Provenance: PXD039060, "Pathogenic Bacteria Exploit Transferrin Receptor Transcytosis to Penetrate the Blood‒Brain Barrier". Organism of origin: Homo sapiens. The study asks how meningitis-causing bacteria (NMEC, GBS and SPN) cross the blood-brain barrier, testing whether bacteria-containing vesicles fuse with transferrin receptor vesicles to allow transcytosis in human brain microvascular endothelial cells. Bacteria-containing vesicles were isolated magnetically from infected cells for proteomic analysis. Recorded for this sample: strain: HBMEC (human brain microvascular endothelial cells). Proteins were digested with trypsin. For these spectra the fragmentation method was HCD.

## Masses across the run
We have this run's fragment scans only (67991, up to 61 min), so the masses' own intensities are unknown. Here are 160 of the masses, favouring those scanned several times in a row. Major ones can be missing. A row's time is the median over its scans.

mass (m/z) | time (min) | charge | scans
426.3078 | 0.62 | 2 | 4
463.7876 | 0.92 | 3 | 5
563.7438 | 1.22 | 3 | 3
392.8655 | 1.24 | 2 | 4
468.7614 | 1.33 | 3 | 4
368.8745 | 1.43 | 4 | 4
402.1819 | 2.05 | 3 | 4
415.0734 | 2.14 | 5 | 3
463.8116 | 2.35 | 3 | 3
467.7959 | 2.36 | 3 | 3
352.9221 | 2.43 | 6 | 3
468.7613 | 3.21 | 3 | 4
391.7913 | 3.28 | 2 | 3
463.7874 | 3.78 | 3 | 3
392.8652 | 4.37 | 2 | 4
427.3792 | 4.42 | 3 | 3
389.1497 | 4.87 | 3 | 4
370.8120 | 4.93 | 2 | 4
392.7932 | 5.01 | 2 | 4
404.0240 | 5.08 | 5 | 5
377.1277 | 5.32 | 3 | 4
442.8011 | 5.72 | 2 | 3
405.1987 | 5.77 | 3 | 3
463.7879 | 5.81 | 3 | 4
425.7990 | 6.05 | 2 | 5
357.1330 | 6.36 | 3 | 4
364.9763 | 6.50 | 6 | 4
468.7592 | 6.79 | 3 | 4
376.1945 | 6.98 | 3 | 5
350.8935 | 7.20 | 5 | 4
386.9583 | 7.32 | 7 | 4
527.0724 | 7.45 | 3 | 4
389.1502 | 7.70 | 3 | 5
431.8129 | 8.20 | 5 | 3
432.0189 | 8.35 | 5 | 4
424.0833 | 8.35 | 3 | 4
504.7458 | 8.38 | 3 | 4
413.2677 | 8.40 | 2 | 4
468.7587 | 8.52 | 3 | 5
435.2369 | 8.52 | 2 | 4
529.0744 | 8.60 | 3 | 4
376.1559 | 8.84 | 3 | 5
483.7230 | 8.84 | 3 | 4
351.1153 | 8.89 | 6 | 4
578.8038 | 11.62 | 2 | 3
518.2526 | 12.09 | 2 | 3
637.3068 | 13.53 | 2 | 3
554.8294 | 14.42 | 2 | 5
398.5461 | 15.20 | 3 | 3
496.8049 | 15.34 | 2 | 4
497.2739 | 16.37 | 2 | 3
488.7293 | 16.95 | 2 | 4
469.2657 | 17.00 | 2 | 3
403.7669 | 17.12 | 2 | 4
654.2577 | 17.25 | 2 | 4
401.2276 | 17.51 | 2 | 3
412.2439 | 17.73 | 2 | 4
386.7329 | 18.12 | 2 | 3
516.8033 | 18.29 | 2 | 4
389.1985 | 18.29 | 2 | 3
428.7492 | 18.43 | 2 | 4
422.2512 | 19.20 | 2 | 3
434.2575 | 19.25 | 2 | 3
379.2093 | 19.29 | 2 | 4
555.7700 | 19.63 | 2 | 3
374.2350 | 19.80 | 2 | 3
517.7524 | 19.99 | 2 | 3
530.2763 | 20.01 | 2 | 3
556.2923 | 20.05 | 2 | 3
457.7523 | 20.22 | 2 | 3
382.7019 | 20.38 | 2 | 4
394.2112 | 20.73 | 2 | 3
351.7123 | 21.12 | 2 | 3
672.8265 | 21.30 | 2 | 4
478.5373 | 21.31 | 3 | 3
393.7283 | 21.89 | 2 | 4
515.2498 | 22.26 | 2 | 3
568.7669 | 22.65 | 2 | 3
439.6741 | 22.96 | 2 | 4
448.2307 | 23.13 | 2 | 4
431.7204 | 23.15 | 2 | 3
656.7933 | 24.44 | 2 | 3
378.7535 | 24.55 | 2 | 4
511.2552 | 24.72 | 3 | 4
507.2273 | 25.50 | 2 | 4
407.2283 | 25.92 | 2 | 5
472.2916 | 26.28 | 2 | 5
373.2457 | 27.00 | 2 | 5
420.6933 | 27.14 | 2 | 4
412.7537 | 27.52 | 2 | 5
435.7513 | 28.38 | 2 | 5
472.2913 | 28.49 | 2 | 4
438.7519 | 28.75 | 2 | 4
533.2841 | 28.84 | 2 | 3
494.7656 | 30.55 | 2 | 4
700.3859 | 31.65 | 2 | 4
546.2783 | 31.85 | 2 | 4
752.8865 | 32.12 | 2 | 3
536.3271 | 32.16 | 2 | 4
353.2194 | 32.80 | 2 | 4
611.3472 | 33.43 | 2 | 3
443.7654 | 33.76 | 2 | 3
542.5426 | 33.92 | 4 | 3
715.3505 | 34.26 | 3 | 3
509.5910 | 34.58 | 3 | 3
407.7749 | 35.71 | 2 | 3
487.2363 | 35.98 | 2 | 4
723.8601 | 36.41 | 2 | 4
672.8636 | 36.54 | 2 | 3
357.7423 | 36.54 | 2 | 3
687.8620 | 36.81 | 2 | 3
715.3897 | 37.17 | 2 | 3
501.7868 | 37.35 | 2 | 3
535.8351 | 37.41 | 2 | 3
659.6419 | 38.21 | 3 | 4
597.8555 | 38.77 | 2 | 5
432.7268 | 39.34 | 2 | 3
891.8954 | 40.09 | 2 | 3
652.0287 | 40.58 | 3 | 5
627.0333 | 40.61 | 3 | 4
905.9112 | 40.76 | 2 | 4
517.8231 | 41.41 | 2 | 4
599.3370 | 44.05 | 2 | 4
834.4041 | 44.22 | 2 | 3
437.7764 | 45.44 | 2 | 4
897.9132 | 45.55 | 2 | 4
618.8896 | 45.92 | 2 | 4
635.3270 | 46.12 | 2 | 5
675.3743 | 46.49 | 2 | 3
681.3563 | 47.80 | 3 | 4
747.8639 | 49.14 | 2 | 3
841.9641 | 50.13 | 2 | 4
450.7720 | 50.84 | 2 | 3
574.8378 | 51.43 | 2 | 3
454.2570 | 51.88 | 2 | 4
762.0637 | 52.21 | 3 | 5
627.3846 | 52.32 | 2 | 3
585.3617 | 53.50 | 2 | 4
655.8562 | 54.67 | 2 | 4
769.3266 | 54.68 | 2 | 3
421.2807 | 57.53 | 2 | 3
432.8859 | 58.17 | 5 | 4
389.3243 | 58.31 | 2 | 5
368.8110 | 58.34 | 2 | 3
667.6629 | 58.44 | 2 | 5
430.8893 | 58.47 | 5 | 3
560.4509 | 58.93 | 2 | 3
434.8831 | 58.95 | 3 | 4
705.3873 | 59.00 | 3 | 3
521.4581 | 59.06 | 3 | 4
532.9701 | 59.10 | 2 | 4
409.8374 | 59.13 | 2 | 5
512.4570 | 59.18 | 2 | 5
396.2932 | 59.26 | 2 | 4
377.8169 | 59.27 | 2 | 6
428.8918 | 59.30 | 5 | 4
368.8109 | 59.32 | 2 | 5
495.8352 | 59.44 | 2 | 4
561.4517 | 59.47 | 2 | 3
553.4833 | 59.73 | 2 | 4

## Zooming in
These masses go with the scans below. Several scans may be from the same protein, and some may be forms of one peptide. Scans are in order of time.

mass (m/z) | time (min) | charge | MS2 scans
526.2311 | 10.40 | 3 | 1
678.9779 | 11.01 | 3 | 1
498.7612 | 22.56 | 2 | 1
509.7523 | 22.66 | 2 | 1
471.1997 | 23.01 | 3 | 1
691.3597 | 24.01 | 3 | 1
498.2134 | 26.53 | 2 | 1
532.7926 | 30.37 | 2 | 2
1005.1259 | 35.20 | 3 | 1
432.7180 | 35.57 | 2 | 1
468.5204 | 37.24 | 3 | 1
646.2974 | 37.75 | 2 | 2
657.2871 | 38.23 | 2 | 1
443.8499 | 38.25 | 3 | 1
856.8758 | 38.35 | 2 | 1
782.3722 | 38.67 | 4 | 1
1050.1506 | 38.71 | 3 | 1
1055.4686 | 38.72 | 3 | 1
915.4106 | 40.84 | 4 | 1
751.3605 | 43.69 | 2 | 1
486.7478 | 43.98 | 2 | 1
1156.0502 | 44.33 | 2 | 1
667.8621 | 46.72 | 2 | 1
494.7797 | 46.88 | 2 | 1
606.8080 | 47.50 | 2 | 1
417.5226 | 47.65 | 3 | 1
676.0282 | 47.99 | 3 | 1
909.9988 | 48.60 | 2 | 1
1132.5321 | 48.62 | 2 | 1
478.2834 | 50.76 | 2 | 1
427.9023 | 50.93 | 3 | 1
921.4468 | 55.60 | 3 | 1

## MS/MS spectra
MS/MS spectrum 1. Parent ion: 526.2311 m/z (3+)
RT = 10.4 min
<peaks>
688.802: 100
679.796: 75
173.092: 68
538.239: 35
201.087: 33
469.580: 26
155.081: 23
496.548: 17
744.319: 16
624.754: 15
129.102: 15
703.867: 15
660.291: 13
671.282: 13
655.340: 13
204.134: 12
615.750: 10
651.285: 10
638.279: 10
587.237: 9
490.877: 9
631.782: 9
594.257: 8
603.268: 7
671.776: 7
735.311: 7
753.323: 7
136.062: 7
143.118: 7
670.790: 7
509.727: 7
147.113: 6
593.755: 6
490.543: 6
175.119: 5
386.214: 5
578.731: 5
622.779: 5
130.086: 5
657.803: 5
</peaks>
Annotation: y1 147.113; y2 204.134; y14(2+) 603.268; y15(2+) 631.782; y16(2+) 660.291; y17(2+) 688.802; y18(2+) 753.323; b2 201.087; y1-18 129.102; y1-17 130.086; y15-18(2+) 622.779; y16-18(2+) 651.285; y17-18(2+) 679.796; y18-18(2+) 744.319; a2 173.092; int(PG) 155.081
Matches:
#1 AEGGGGGGRPGAPAAGDGK + a calcium ion in place of two protons (+37.947 Da) (site open) [tentative, 40%]
#2 anything else [tentative, 60%]
From: Heterogeneous nuclear ribonucleoprotein U (HNRNPU, Q00839), if the peptide is right

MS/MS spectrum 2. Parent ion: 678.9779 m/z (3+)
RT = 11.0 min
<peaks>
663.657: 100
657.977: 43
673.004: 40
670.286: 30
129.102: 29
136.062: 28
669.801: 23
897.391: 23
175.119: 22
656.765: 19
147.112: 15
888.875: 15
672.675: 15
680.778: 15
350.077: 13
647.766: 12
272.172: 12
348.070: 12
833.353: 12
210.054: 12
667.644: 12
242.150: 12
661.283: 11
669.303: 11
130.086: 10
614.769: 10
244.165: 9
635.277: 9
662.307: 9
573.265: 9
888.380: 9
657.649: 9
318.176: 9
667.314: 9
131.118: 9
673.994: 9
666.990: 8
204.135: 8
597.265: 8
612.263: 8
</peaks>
Annotation: y1 147.112; y2 204.135; y4 318.176; y7 597.265; y16(2+) 833.353; y17(2+) 897.391; b2 242.150; b11(2+) 662.307; y1-18 129.102; y1-17 130.086; y17-18(2+) 888.380; y17-17(2+) 888.875
Matches:
#1 LQQQQRPEDAEDGAEGGGK and a sodium ion in place of a proton (+21.982 Da), position not fixed by the fragments [tentative, 40%]
#2 anything else [tentative, 60%]
From: RNA cytosine C(5)-methyltransferase NSUN2 (NSUN2, Q08J23), if the peptide is right

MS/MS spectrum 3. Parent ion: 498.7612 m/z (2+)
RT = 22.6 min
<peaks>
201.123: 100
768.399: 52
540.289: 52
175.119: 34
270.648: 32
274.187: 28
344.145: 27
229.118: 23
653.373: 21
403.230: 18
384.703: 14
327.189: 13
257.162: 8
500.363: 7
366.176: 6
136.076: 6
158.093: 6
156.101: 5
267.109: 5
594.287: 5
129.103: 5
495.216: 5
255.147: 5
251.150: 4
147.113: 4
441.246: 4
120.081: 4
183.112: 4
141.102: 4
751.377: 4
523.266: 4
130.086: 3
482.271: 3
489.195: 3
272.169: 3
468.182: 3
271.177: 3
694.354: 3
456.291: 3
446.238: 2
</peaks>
Annotation: y1 175.119; y2 274.187; y3 403.230; y4 540.289; y4(2+) 270.648; y5 653.373; y5(2+) 327.189; y6 768.399; y6(2+) 384.703; y7(2+) 441.246; b2 229.118; b3 344.145; b5 594.287; y1-17 158.093; y2-17 257.162; y4-17 523.266; y6-17 751.377; a2 201.123; int(IH) 251.150; int(HE) 267.109; int(DIH) 366.176; int(DIHE) 495.216
Matches:
#1 DIDIHEVR [firm, 99%]
From: Heterogeneous nuclear ribonucleoprotein U (HNRNPU, Q00839)

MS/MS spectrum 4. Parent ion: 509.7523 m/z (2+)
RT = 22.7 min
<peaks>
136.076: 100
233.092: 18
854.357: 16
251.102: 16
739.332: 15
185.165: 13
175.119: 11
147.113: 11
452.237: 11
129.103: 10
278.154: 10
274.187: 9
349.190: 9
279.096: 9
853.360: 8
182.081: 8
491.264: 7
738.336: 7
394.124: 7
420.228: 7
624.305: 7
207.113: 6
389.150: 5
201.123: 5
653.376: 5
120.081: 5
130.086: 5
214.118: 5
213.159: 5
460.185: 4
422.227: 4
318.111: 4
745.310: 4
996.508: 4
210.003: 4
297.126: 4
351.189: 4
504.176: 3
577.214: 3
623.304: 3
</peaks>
Against scan 3, this peptide measures about 21.98 Da heavier. The peaks in common include that scan's y1, y2 and y5. Shifted by that mass: scan 3's b2 to 251.102.
Annotation: y1 175.119; y2 274.187; y5 653.376; b2 251.102; b6 745.310; b2-18 233.092
Matches:
#1 DIDIHEVR with a sodium ion in place of a proton (+21.982 Da); the site is not settled [good, 90%]
From: Heterogeneous nuclear ribonucleoprotein U (HNRNPU, Q00839)

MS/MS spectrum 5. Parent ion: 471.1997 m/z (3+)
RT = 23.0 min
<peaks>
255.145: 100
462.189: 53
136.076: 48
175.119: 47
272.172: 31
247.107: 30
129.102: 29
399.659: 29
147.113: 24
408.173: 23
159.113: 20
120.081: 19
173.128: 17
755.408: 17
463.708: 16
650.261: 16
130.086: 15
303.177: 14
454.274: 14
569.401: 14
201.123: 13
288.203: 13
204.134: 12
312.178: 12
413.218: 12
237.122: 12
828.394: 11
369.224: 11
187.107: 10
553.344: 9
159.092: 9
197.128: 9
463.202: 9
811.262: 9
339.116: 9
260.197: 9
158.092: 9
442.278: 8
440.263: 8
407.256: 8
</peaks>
Annotation: y1 175.119; y2 303.177; y1-17 158.092; b2-18 247.107; a2 237.122; imm. Y 136.076
Matches:
#1 YTISQEAYDQR plus a calcium ion in place of two protons (+37.947 Da), site not determined [speculative, 35%]
#2 anything else [fair, 65%]
From: Tubulin-folding cofactor B (TBCB, Q99426), if the peptide is right

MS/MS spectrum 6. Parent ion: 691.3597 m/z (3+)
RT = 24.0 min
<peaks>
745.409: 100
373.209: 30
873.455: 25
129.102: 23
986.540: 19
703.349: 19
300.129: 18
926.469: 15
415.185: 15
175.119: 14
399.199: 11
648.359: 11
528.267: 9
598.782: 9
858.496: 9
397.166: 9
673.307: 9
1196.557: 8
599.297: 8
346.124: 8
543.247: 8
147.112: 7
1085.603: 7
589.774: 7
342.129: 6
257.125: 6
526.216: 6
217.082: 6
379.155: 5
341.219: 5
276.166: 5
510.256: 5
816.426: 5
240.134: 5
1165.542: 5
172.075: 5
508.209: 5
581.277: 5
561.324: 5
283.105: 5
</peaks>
Annotation: y1 147.112; y5 561.324; y6 648.359; y7 745.409; y7(2+) 373.209; y8 858.496; b5 543.247; y1-18 129.102; b5-17 526.216; b11-18 1196.557; b11-18(2+) 598.782; int(PED) 342.129; int(EDT) 346.124; int(PSTE) 415.185; int(PSTEL) 528.267
Matches:
#1 ASQQQKPEDTTIPSTELAK [good, 90%]
From: 26S proteasome non-ATPase regulatory subunit 8 (PSMD8, P48556)

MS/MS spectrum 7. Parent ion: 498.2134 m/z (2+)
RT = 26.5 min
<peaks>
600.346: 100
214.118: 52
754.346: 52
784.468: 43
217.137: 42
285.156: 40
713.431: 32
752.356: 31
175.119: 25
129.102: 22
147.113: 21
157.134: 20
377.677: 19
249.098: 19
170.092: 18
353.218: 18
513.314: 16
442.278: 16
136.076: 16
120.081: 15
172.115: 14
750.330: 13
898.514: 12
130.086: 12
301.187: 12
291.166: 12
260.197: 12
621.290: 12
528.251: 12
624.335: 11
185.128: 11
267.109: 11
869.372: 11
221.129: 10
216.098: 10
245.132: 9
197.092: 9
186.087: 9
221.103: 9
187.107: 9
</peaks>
Annotation: y1 147.113; y2 260.197; y5 621.290; y6 750.330; y1-18 129.102; y1-17 130.086
Matches:
#1 NMEDDMLK [good, 85%]
#2 anything else [speculative, 15%]
From: Isoform 4 of Inhibitor of nuclear factor kappa-B kinase-interacting protein (IKBIP, Q70UQ0-4)

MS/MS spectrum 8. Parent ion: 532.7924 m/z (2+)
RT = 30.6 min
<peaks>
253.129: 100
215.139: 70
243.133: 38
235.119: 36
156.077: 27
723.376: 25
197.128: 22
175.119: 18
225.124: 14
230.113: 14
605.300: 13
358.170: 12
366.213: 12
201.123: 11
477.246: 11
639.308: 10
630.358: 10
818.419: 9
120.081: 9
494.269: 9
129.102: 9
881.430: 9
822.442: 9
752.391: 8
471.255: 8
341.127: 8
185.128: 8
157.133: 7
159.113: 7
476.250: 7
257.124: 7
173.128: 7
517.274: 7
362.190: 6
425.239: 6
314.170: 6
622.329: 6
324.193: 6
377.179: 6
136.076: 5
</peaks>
Annotation: y1 156.077; y2 253.129; y3 366.213; y4 494.269; y5 622.329; y6 723.376; y6(2+) 362.190; y7 822.442; b2 243.133; y2-18 235.119; y4-17 477.246; y5-17 605.300; b2-18 225.124; b3-18 324.193; b4-18 425.239; a2 215.139; int(VT-28) 173.128; int(VT) 201.123; int(TQ) 230.113; int(QQ) 257.124; int(TQQ) 358.170; int(TQQL) 471.255
Matches:
#1 ELVTQQLPH [firm, 99%]
From: Protein S100-A13 (S100A13, Q99584)

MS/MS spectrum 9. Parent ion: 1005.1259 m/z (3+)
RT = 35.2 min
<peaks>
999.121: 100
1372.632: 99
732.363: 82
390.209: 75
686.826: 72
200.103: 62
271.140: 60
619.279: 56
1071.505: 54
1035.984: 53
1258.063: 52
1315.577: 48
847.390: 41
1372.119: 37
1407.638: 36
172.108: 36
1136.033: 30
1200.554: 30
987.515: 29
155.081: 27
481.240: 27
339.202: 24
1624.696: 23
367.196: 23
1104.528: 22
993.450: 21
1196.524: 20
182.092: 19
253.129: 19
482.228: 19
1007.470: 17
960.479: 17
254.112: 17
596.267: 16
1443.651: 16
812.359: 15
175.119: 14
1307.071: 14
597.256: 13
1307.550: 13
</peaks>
Annotation: y1 175.119; y4 390.209; y7 619.279; y8 732.363; y9 847.390; y10 960.479; y12 1104.528; y15 1372.632; y15(2+) 686.826; y21(2+) 1007.470; y22(2+) 1035.984; y23(2+) 1071.505; y24(2+) 1136.033; y25(2+) 1200.554; y26(2+) 1258.063; y27(2+) 1315.577; y28(2+) 1372.119; y29(2+) 1407.638; b2 200.103; b3 271.140; y27-17(2+) 1307.071; b2-18 182.092; b3-18 253.129; b3-17 254.112; b4-17 367.196; b5-18 481.240; b5-17 482.228; b6-18 596.267; b6-17 597.256; b12-17 1196.524; b16-17 1624.696; b16-18(2+) 812.359; a2 172.108; prec-18(3+) 999.121; int(PG) 155.081
Matches:
#1 QAALDDEEAGGRPAMEPGNGSLDLGGDSAGR [firm, 99%]
From: Heterogeneous nuclear ribonucleoprotein U (HNRNPU, Q00839)

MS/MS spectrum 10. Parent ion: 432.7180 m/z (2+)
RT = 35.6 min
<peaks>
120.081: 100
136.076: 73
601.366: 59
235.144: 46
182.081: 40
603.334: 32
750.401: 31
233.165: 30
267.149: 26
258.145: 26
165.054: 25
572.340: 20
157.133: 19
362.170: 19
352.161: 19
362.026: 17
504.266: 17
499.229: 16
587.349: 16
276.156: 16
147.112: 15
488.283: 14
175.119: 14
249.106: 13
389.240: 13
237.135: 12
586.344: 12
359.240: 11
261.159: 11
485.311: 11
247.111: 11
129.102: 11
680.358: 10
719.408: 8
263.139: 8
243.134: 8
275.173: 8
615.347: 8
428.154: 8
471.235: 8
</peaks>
Annotation: y1 182.081; b2 237.135; b3 352.161; b4 499.229; a4 471.235; imm. F 120.081; imm. Y 136.076
Matches:
#1 VHDFIAY [tentative, 40%]
#2 anything else [tentative, 60%]
From: Isoform 4 of Inhibitor of nuclear factor kappa-B kinase-interacting protein (IKBIP, Q70UQ0-4), if the peptide is right

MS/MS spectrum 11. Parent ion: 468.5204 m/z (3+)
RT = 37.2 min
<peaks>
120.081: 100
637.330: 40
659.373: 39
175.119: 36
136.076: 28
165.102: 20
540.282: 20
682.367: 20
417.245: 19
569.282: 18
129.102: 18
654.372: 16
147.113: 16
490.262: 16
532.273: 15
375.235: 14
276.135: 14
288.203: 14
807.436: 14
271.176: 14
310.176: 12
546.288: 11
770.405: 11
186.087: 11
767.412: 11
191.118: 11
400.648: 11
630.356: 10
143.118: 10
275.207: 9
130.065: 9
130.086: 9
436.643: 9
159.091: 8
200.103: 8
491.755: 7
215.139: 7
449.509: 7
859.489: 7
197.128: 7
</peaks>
Annotation: y1 175.119; y3 417.245; y4 532.273; y11(3+) 449.509
Matches:
#1 GSTDNLMDDIER, carrying a calcium ion in place of two protons (+37.947 Da) at an undetermined site [tentative, 40%]
#2 anything else [tentative, 60%]
From: T-complex protein 1 subunit theta (CCT8, P50990), if the peptide is right

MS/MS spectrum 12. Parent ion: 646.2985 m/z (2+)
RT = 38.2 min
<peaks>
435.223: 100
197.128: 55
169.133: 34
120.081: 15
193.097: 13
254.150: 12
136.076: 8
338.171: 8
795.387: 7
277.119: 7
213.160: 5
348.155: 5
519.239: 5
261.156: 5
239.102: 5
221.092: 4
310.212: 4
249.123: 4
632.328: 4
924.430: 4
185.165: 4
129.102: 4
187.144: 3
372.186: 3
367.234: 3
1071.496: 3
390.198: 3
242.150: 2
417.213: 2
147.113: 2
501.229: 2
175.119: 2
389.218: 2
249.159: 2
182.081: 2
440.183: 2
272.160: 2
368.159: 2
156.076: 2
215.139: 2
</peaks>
Annotation: y1 147.113; y2 261.156; y3 390.198; y4 519.239; y5 632.328; y6 795.387; y7 924.430; y8 1071.496; b2 221.092; b3 368.159; y1-18 129.102; y3-18 372.186; y4-18 501.229; a2 193.097; int(YFE) 440.183; imm. F 120.081; imm. Y 136.076
Matches:
#1 GYFEYIEENK [firm, 99%]
From: Heterogeneous nuclear ribonucleoprotein U (HNRNPU, Q00839)

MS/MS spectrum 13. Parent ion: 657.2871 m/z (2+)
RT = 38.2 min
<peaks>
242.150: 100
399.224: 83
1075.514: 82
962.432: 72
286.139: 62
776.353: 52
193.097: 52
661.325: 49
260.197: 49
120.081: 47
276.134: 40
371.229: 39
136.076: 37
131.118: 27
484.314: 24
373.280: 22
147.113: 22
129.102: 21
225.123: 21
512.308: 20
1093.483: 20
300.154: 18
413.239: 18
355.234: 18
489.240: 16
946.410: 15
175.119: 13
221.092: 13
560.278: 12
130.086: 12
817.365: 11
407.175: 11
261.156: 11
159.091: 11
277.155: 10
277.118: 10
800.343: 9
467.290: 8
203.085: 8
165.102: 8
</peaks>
Relative to scan 12, this peptide measures about 21.98 Da heavier. The peaks in common include scan 12's b2, y1 and y2. Shifted by that mass: scan 12's y6 to 817.365, y7 to 946.410, y8 to 1093.483.
Annotation: y1 147.113; y2 261.156; y6 817.365; y7 946.410; y8 1093.483; b2 221.092; y1-18 129.102; y1-17 130.086; y6-17 800.343; b2-18 203.085; a2 193.097; imm. F 120.081; imm. Y 136.076
Matches:
#1 GYFEYIEENK plus a sodium ion in place of a proton (+21.982 Da), site not determined [fair, 75%]
#2 anything else [speculative, 25%]
From: Heterogeneous nuclear ribonucleoprotein U (HNRNPU, Q00839), if the peptide is right

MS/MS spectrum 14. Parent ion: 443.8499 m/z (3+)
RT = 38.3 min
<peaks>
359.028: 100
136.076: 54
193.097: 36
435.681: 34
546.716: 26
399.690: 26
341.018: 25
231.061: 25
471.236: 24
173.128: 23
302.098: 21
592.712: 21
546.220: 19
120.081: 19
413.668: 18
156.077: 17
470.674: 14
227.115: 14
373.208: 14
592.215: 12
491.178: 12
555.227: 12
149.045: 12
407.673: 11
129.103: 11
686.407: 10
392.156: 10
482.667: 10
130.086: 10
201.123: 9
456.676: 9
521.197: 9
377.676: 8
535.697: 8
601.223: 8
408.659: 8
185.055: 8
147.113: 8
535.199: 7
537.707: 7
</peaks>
Annotation: y1 147.113; y8(2+) 555.227; y1-18 129.103; y1-17 130.086; y6-17(2+) 408.659; y8-18(2+) 546.220; y8-17(2+) 546.716; a2 193.097; imm. F 120.081; imm. Y 136.076
Matches:
#1 GYFEYIEENK + a calcium ion in place of two protons (+37.947 Da) (site open) [speculative, 30%]
#2 anything else [fair, 70%]
From: Heterogeneous nuclear ribonucleoprotein U (HNRNPU, Q00839), if the peptide is right

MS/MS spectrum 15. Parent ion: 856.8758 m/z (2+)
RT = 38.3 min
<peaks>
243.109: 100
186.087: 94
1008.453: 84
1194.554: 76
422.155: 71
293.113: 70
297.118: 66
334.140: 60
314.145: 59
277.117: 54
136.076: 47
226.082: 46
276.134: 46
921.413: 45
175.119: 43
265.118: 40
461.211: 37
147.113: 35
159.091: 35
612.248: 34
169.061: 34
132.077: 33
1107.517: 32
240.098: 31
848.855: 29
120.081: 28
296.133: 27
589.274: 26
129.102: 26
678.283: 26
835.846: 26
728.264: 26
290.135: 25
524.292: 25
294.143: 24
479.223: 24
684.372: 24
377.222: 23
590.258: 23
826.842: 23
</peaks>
Annotation: y2 294.143; y4 479.223; y7 921.413; b2 243.109; b6 678.283; y2-18 276.134; y2-17 277.117; y3-17 334.140; y4-18 461.211; y5-17 590.258; b2-17 226.082; int(QQG) 314.145; imm. F 120.081; imm. Y 136.076; imm. W 159.091
Matches:
#1 NQSQGYNQWQQGQF [good, 90%]
From: Heterogeneous nuclear ribonucleoprotein U (HNRNPU, Q00839)

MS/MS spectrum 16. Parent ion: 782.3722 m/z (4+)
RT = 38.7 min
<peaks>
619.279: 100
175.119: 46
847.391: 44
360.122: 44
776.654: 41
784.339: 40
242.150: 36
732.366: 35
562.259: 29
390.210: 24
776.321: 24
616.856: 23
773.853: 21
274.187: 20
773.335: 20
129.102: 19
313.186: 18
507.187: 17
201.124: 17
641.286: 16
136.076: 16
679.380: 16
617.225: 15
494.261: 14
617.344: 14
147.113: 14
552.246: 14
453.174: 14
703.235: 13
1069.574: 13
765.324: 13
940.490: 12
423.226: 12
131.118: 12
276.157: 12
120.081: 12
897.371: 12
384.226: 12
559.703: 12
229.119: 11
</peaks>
Compared with scan 9, the neutral mass is about 113.10 Da heavier. Recurring here: scan 9's y1, y4, y7, y8 and y9.
Annotation: y1 175.119; y4 390.210; y6 562.259; y7 619.279; y8 732.366; y9 847.391; b2 242.150; b3 313.186; b4 384.226
Matches:
#1 LQAALDDEEAGGRPAMEPGNGSLDLGGDSAGR [good, 90%]
From: Heterogeneous nuclear ribonucleoprotein U (HNRNPU, Q00839)

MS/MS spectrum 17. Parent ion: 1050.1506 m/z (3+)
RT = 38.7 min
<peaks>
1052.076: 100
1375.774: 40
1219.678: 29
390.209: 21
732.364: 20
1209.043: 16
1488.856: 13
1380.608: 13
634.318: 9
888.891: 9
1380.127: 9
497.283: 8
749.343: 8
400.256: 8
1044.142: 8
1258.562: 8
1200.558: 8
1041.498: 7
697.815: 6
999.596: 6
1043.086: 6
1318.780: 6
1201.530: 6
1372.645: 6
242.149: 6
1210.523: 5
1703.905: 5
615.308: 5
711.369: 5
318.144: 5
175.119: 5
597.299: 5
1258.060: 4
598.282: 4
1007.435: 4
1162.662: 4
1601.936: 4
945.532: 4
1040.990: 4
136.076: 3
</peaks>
Annotation: y1 175.119; y4 390.209; y8 732.364; y15 1372.645; y25(2+) 1200.558; y26(2+) 1258.060; b2 242.149; b6 634.318; b7 749.343; b9 1007.435; b17(2+) 888.891; b24(2+) 1209.043; b28(2+) 1380.127; y14-17 1258.562; prec-18(3+) 1044.142
Matches:
#1 LQAALDDEEAGGRPAMEPGNGSLDLGGDSAGR with a sodium ion in place of a proton (+21.982 Da); the site is not settled [tentative, 40%]
#2 anything else [tentative, 60%]
From: Heterogeneous nuclear ribonucleoprotein U (HNRNPU, Q00839), if the peptide is right

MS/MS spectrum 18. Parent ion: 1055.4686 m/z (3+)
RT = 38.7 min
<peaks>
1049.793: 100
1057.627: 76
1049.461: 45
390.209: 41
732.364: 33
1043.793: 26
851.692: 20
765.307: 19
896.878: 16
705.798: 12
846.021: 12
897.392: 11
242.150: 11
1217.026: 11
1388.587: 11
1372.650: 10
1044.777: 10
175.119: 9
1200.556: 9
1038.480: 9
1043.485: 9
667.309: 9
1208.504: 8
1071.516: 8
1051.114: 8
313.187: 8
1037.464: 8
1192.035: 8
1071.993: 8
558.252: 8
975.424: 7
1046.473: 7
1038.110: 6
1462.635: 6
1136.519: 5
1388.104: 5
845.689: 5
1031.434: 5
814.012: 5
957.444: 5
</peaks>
Annotation: y1 175.119; y4 390.209; y8 732.364; y15 1372.650; y23(2+) 1071.516; y25(2+) 1200.556; b2 242.150; b3 313.187; b7 765.307; b17(2+) 896.878; b24(2+) 1217.026; b28(2+) 1388.104; y25-17(2+) 1192.035; b24-17(2+) 1208.504; prec-18(3+) 1049.461; prec-17(3+) 1049.793
Matches:
#1 LQAALDDEEAGGRPAMEPGNGSLDLGGDSAGR plus a calcium ion in place of two protons (+37.947 Da), site not determined [tentative, 40%]
#2 anything else [tentative, 60%]
From: Heterogeneous nuclear ribonucleoprotein U (HNRNPU, Q00839), if the peptide is right

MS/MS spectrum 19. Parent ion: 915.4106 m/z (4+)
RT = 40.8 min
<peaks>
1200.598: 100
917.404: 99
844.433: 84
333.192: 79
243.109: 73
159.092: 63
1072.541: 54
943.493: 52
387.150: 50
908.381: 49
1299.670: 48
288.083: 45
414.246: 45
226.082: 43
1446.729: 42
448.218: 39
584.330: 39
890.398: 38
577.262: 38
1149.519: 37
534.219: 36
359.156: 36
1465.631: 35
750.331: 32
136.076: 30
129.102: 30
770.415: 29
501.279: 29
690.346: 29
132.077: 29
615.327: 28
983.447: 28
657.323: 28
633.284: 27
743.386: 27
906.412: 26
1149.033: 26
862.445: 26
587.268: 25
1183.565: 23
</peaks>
Annotation: y11 1465.631; y18(2+) 1149.033; b2 243.109; b2-17 226.082; imm. Y 136.076; imm. W 159.092
Matches:
#1 NQSQGYNQWQQGQFWGQKPWSQHYHQGYY [tentative, 60%]
#2 anything else [tentative, 40%]
From: Heterogeneous nuclear ribonucleoprotein U (HNRNPU, Q00839), if the peptide is right

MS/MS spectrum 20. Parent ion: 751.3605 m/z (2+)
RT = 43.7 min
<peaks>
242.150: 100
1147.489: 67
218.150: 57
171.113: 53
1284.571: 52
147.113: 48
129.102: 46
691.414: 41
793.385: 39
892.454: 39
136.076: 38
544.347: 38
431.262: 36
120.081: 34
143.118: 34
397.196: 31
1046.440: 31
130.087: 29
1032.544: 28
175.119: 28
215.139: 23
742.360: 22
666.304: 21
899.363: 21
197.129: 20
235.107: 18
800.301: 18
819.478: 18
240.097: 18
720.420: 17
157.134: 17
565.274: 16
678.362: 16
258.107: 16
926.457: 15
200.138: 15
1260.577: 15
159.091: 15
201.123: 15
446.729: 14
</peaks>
Annotation: y1 147.113; y2 218.150; y7 800.301; y8 899.363; y9 1046.440; y10 1147.489; y11 1260.577; y12(2+) 666.304; b2 171.113; b3 242.150; b9 926.457; b12 1284.571; y1-18 129.102; y1-17 130.087; y2-18 200.138; y2-17 201.123; a2 143.118; prec-18(2+) 742.360; int(IT-18) 197.129; int(IT) 215.139; imm. F 120.081
Matches:
#1 GLAITFVSDENDAK and a sodium ion in place of a proton (+21.982 Da), position not fixed by the fragments [good, 90%]
From: Spliceosome RNA helicase DDX39B (DDX39B, Q13838) (or a close relative)

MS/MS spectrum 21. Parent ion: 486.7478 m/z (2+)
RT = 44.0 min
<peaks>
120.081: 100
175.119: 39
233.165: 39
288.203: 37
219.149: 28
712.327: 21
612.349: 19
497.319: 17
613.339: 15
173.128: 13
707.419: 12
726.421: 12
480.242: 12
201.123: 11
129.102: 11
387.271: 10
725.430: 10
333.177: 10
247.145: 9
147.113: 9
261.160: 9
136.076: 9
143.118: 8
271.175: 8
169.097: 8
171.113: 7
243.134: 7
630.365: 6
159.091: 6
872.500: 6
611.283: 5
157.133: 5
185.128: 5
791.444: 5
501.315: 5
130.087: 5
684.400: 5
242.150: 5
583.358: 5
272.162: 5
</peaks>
Annotation: y1 147.113; y3 333.177; y4 480.242; y5 611.283; y6 712.327; b2 261.160; y1-18 129.102; y1-17 130.087; a2 233.165; imm. F 120.081
Matches:
#1 FLTMFGEK [firm, 99%]
From: Myosin regulatory light polypeptide 9 (MYL9, P24844) (or a close relative)

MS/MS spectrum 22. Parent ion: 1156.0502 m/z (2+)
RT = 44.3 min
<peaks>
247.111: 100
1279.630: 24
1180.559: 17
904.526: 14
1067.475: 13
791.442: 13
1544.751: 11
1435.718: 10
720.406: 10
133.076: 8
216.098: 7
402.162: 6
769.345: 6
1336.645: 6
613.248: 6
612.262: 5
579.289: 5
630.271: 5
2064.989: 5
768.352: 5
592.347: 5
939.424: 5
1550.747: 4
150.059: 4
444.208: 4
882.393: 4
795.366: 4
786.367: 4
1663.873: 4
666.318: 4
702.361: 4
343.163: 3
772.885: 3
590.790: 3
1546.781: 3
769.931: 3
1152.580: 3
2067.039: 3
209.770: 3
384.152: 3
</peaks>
Annotation: y1 150.059; y2 247.111; b5 579.289; b6 666.318; b7 795.366; b8 882.393; b9 939.424; b10 1067.475; b11 1180.559; b11(2+) 590.790; b12 1279.630; b13 1336.645; b14 1435.718; b15 1550.747; b20 2064.989; int(NT) 216.098; int(DLN) 343.163; int(ESGQ) 402.162; int(DLNT) 444.208
Matches:
#1 IQAEHSESGQLVGVDLNTGEPM [firm, 99%]
From: T-complex protein 1 subunit zeta (CCT6A, P40227)

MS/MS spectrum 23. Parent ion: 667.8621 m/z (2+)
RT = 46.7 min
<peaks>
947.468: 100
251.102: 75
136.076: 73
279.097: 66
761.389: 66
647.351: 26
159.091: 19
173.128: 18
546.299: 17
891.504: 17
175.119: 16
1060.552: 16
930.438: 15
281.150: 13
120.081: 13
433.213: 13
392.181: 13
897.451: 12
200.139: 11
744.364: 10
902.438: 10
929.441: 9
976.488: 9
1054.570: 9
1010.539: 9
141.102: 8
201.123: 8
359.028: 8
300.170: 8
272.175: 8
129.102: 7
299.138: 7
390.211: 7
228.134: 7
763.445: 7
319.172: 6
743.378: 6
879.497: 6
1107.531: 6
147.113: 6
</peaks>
Annotation: y2 281.150; b7 763.445; b8 891.504; b9 1054.570; imm. Y 136.076
Matches:
#1 LTLHGLQQYYV [fair, 65%]
#2 anything else [speculative, 35%]
From: Spliceosome RNA helicase DDX39B (DDX39B, Q13838) (or a close relative), if the peptide is right

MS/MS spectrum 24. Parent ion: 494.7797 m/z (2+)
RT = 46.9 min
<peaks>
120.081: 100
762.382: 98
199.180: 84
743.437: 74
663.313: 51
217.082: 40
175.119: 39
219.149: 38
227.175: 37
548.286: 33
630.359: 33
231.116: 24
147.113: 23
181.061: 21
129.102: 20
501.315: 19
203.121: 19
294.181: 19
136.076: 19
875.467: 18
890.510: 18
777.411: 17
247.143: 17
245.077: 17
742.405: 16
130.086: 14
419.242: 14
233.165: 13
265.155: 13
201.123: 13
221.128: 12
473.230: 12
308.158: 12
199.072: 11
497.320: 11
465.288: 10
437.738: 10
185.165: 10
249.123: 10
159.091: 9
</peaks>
Annotation: y1 175.119; y3 419.242; y4 548.286; y5 663.313; y6 762.382; y7 875.467; b2 227.175; a2 199.180
Matches:
#1 LLVDEIMR [firm, 99%]
From: T-complex protein 1 subunit zeta (CCT6A, P40227) (or a close relative)

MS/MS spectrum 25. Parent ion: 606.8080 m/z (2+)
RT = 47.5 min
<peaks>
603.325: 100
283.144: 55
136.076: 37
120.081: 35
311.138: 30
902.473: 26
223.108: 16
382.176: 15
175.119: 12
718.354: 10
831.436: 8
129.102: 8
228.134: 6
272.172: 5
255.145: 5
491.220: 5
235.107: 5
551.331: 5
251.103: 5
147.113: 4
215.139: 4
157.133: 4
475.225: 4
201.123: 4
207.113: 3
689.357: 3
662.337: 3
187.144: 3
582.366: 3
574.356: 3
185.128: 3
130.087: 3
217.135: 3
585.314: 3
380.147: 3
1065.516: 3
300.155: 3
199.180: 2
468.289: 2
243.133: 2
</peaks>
Annotation: y1 175.119; y2 272.172; y5 603.325; y6 718.354; y7 831.436; y8 902.473; b2 311.138; b3 382.176; y2-17 255.145; y5-18 585.314; a2 283.144; int(AL-28) 157.133; int(AL) 185.128; int(YA-28) 207.113; int(YA) 235.107; int(ALD) 300.155; imm. F 120.081; imm. Y 136.076
Matches:
#1 FYALDPSFPR [firm, 99%]
From: RNA cytosine C(5)-methyltransferase NSUN2 (NSUN2, Q08J23)

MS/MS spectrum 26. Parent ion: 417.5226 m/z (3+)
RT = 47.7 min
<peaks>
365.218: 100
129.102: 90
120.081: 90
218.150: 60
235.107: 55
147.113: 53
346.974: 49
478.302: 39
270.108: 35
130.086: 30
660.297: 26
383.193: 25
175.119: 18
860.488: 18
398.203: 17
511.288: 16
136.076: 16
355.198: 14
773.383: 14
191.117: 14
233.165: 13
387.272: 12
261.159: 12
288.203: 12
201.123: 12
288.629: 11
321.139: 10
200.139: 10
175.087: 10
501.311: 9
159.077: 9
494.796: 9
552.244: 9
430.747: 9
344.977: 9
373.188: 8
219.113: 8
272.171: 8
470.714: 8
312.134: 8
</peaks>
Annotation: y1 175.119; y2 272.171; y8(2+) 470.714; y9(2+) 552.244; imm. F 120.081; imm. Y 136.076
Matches:
#1 FYALDPSFPR with a calcium ion in place of two protons (+37.947 Da); the site is not settled [speculative, 35%]
#2 anything else [fair, 65%]
From: RNA cytosine C(5)-methyltransferase NSUN2 (NSUN2, Q08J23), if the peptide is right

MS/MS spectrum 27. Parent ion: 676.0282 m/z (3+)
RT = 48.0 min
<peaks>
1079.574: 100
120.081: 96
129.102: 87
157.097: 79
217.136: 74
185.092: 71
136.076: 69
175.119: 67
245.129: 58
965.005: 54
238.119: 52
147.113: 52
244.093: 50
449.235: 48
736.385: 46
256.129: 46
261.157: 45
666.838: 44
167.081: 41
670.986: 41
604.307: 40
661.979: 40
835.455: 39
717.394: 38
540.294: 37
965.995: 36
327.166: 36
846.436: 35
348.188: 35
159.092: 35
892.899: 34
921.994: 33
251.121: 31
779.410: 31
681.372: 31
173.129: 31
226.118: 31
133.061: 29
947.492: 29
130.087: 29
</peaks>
Annotation: y1 147.113; y2 261.157; y3 348.188; y4 449.235; y7 736.385; y8 835.455; y10 1079.574; y10(2+) 540.294; y18(2+) 965.005; b2 185.092; b3 256.129; b4 327.166; b9 947.492; y1-18 129.102; y1-17 130.087; b2-18 167.081; b3-18 238.119; a2 157.097; int(PF-28) 217.136; int(PF) 245.129; imm. F 120.081
Matches:
#1 PSAAQLLEHPFVSSITSNK [firm, 99%]
From: Serine/threonine-protein kinase 10 (STK10, O94804)

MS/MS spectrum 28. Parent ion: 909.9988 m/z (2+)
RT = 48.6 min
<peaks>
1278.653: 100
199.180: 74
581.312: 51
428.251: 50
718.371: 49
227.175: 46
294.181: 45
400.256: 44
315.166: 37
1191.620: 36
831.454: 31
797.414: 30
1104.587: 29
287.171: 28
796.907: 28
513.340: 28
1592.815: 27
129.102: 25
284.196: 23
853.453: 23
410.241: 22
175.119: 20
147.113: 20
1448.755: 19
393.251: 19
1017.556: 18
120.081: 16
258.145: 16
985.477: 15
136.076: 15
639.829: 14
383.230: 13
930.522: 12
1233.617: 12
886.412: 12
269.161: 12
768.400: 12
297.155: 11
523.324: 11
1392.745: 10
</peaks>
Annotation: y1 147.113; y2 294.181; y3 393.251; y5 581.312; y6 718.371; y7 831.454; y8 930.522; y9 1017.556; y10 1104.587; y11 1191.620; y12 1278.653; y12(2+) 639.829; y14 1448.755; y15(2+) 768.400; y16 1592.815; y16(2+) 796.907; y17(2+) 853.453; b2 227.175; b3 284.196; b5 428.251; y1-18 129.102; b5-18 410.241; b6-18 523.324; a2 199.180; a5 400.256; int(LGS) 258.145; int(LGSG) 315.166; imm. F 120.081; y16(2+) 13C 797.414
Matches:
#1 ILGSGISSSSVLHGMVFK [firm, 99%]
From: T-complex protein 1 subunit theta (CCT8, P50990)

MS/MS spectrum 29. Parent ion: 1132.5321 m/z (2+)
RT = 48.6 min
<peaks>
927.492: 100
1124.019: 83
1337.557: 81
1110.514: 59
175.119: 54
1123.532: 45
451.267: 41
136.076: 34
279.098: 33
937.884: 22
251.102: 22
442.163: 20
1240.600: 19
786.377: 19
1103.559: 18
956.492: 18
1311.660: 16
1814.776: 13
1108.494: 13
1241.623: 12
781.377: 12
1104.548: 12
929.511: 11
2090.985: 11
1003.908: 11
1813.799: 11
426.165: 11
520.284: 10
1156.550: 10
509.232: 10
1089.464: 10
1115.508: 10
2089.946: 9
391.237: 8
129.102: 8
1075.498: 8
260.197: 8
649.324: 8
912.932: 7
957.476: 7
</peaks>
Annotation: no ion series assigned
Matches: unknown

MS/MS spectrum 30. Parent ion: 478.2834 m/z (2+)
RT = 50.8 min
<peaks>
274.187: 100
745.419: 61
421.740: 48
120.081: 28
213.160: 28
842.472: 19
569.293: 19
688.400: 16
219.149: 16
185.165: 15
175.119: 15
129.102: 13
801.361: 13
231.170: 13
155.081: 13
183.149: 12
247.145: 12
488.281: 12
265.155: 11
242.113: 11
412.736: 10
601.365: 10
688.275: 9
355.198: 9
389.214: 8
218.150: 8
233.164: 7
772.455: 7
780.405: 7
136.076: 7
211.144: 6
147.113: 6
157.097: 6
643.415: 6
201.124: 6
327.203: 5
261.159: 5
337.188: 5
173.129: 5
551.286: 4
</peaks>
Annotation: y1 175.119; y5 601.365; y6 688.400; y7 745.419; y8 842.472; y8(2+) 421.740; b2 211.144; b4 355.198; y8-18(2+) 412.736; b4-18 337.188; a2 183.149; a4 327.203; int(PGS) 242.113
Matches:
#1 LPGSALELR [firm, 98%]
From: Liprin-alpha-3 (PPFIA3, O75145)

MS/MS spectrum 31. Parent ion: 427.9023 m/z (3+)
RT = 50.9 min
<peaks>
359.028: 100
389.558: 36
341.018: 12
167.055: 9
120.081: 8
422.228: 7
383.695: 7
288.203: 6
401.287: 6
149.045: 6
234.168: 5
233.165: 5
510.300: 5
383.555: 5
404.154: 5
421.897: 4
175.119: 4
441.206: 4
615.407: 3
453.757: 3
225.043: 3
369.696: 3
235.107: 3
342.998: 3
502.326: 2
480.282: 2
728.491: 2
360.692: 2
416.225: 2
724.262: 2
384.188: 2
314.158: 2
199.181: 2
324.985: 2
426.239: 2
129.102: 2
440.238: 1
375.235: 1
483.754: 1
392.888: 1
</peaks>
Annotation: y1 175.119; y2 288.203; y3 401.287; y7(2+) 453.757; y8(2+) 510.300; y9(3+) 389.558; b7(2+) 441.206; a2 235.107; prec-18(3+) 421.897; prec-17(3+) 422.228; imm. F 120.081
Matches:
#1 DFLLKPELLR with a calcium ion in place of two protons (+37.947 Da); the site is not settled [fair, 70%]
#2 anything else [speculative, 30%]
From: Spliceosome RNA helicase DDX39B (DDX39B, Q13838) (or a close relative), if the peptide is right

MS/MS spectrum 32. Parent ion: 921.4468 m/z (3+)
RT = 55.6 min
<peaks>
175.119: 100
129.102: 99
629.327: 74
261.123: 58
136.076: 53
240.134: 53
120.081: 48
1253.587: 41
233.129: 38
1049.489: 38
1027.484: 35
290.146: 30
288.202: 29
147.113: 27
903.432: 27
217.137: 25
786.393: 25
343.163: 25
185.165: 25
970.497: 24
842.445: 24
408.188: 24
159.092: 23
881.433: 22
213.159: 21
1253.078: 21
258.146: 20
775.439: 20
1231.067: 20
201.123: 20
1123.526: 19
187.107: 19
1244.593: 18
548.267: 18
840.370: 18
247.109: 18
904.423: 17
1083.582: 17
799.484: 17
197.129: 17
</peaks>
Annotation: y1 175.119; y2 290.146; y5 629.327; y7 842.445; y8 970.497; y9 1083.582; y17(2+) 1049.489; y20(2+) 1253.078; b2 258.146; b13(2+) 840.370; y20-17(2+) 1244.593; b2-18 240.134; int(VP) 197.129; int(PY-28) 233.129; int(PY) 261.123; imm. F 120.081; imm. Y 136.076; y20(2+) 13C 1253.587
Matches:
#1 EKPYFPIPEEYTFIQNVPLEDR, carrying a potassium ion in place of a proton (+37.956 Da) at an undetermined site [tentative, 40%]
#2 anything else [tentative, 60%]
From: Heterogeneous nuclear ribonucleoprotein U (HNRNPU, Q00839), if the peptide is right

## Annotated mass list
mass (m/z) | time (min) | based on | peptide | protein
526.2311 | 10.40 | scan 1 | AEGGGGGGRPGAPAAGDGK plus a calcium ion in place of two protons (+37.947 Da), site not determined (only a guess) | HNRNPU, if the peptide is right
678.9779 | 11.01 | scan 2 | LQQQQRPEDAEDGAEGGGK plus a sodium ion in place of a proton (+21.982 Da), site not determined (only a guess) | NSUN2, if the peptide is right
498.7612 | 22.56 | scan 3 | DIDIHEVR | HNRNPU
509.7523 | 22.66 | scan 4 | DIDIHEVR plus a sodium ion in place of a proton (+21.982 Da), site not determined | HNRNPU
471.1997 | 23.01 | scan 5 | YTISQEAYDQR with a calcium ion in place of two protons (+37.947 Da) (unlocalised) (only a guess) | TBCB, if the peptide is right
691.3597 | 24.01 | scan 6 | ASQQQKPEDTTIPSTELAK | PSMD8
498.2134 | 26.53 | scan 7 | NMEDDMLK | IKBIP
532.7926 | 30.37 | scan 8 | ELVTQQLPH | S100A13
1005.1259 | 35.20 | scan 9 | QAALDDEEAGGRPAMEPGNGSLDLGGDSAGR | HNRNPU
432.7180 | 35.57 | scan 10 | VHDFIAY (only a guess) | IKBIP, if the peptide is right
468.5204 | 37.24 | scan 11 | GSTDNLMDDIER, carrying a calcium ion in place of two protons (+37.947 Da) at an undetermined site (only a guess) | CCT8, if the peptide is right
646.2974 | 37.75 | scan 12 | GYFEYIEENK | HNRNPU
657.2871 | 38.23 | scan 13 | GYFEYIEENK and a sodium ion in place of a proton (+21.982 Da), position not fixed by the fragments (uncertain) | HNRNPU, if the peptide is right
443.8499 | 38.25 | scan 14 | GYFEYIEENK and a calcium ion in place of two protons (+37.947 Da), position not fixed by the fragments (only a guess) | HNRNPU, if the peptide is right
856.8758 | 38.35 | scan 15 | NQSQGYNQWQQGQF | HNRNPU
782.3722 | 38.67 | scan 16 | LQAALDDEEAGGRPAMEPGNGSLDLGGDSAGR | HNRNPU
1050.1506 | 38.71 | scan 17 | LQAALDDEEAGGRPAMEPGNGSLDLGGDSAGR and a sodium ion in place of a proton (+21.982 Da), position not fixed by the fragments (only a guess) | HNRNPU, if the peptide is right
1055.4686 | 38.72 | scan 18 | LQAALDDEEAGGRPAMEPGNGSLDLGGDSAGR and a calcium ion in place of two protons (+37.947 Da), position not fixed by the fragments (only a guess) | HNRNPU, if the peptide is right
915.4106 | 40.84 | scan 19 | NQSQGYNQWQQGQFWGQKPWSQHYHQGYY (uncertain) | HNRNPU, if the peptide is right
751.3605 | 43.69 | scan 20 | GLAITFVSDENDAK with a sodium ion in place of a proton (+21.982 Da) (unlocalised) | DDX39B (or a close relative)
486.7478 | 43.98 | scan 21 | FLTMFGEK | MYL9 (or a close relative)
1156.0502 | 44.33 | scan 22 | IQAEHSESGQLVGVDLNTGEPM | CCT6A
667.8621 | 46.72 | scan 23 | LTLHGLQQYYV (uncertain) | DDX39B (or a close relative), if the peptide is right
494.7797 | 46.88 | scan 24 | LLVDEIMR | CCT6A (or a close relative)
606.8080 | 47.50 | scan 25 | FYALDPSFPR | NSUN2
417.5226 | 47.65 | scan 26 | FYALDPSFPR with a calcium ion in place of two protons (+37.947 Da); the site is not settled (only a guess) | NSUN2, if the peptide is right
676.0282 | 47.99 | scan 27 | PSAAQLLEHPFVSSITSNK | STK10
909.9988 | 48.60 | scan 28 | ILGSGISSSSVLHGMVFK | CCT8
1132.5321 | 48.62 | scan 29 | unassigned | -
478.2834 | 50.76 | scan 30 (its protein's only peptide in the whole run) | LPGSALELR | PPFIA3 (rests on one peptide)
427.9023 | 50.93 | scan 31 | DFLLKPELLR with a calcium ion in place of two protons (+37.947 Da) (unlocalised) (uncertain) | DDX39B (or a close relative), if the peptide is right
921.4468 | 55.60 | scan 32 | EKPYFPIPEEYTFIQNVPLEDR with a potassium ion in place of a proton (+37.956 Da) (unlocalised) (only a guess) | HNRNPU, if the peptide is right

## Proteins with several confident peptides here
- Scans 3, 4, 9, 12, 15 and 16: 5 peptides of Heterogeneous nuclear ribonucleoprotein U (HNRNPU, Q00839). These scans cover residues 38-69, 256-265, 353-360 and 797-810 of its 825 residues. Scans 1, 13, 14, 17, 18, 19 and 32 may belong here too.
- Scans 22 and 24: 2 peptides of T-complex protein 1 subunit zeta (CCT6A, P40227). These scans cover residues 466-487 and 516-523 of its 531 residues. 1 of the peptides could also come from a close relative.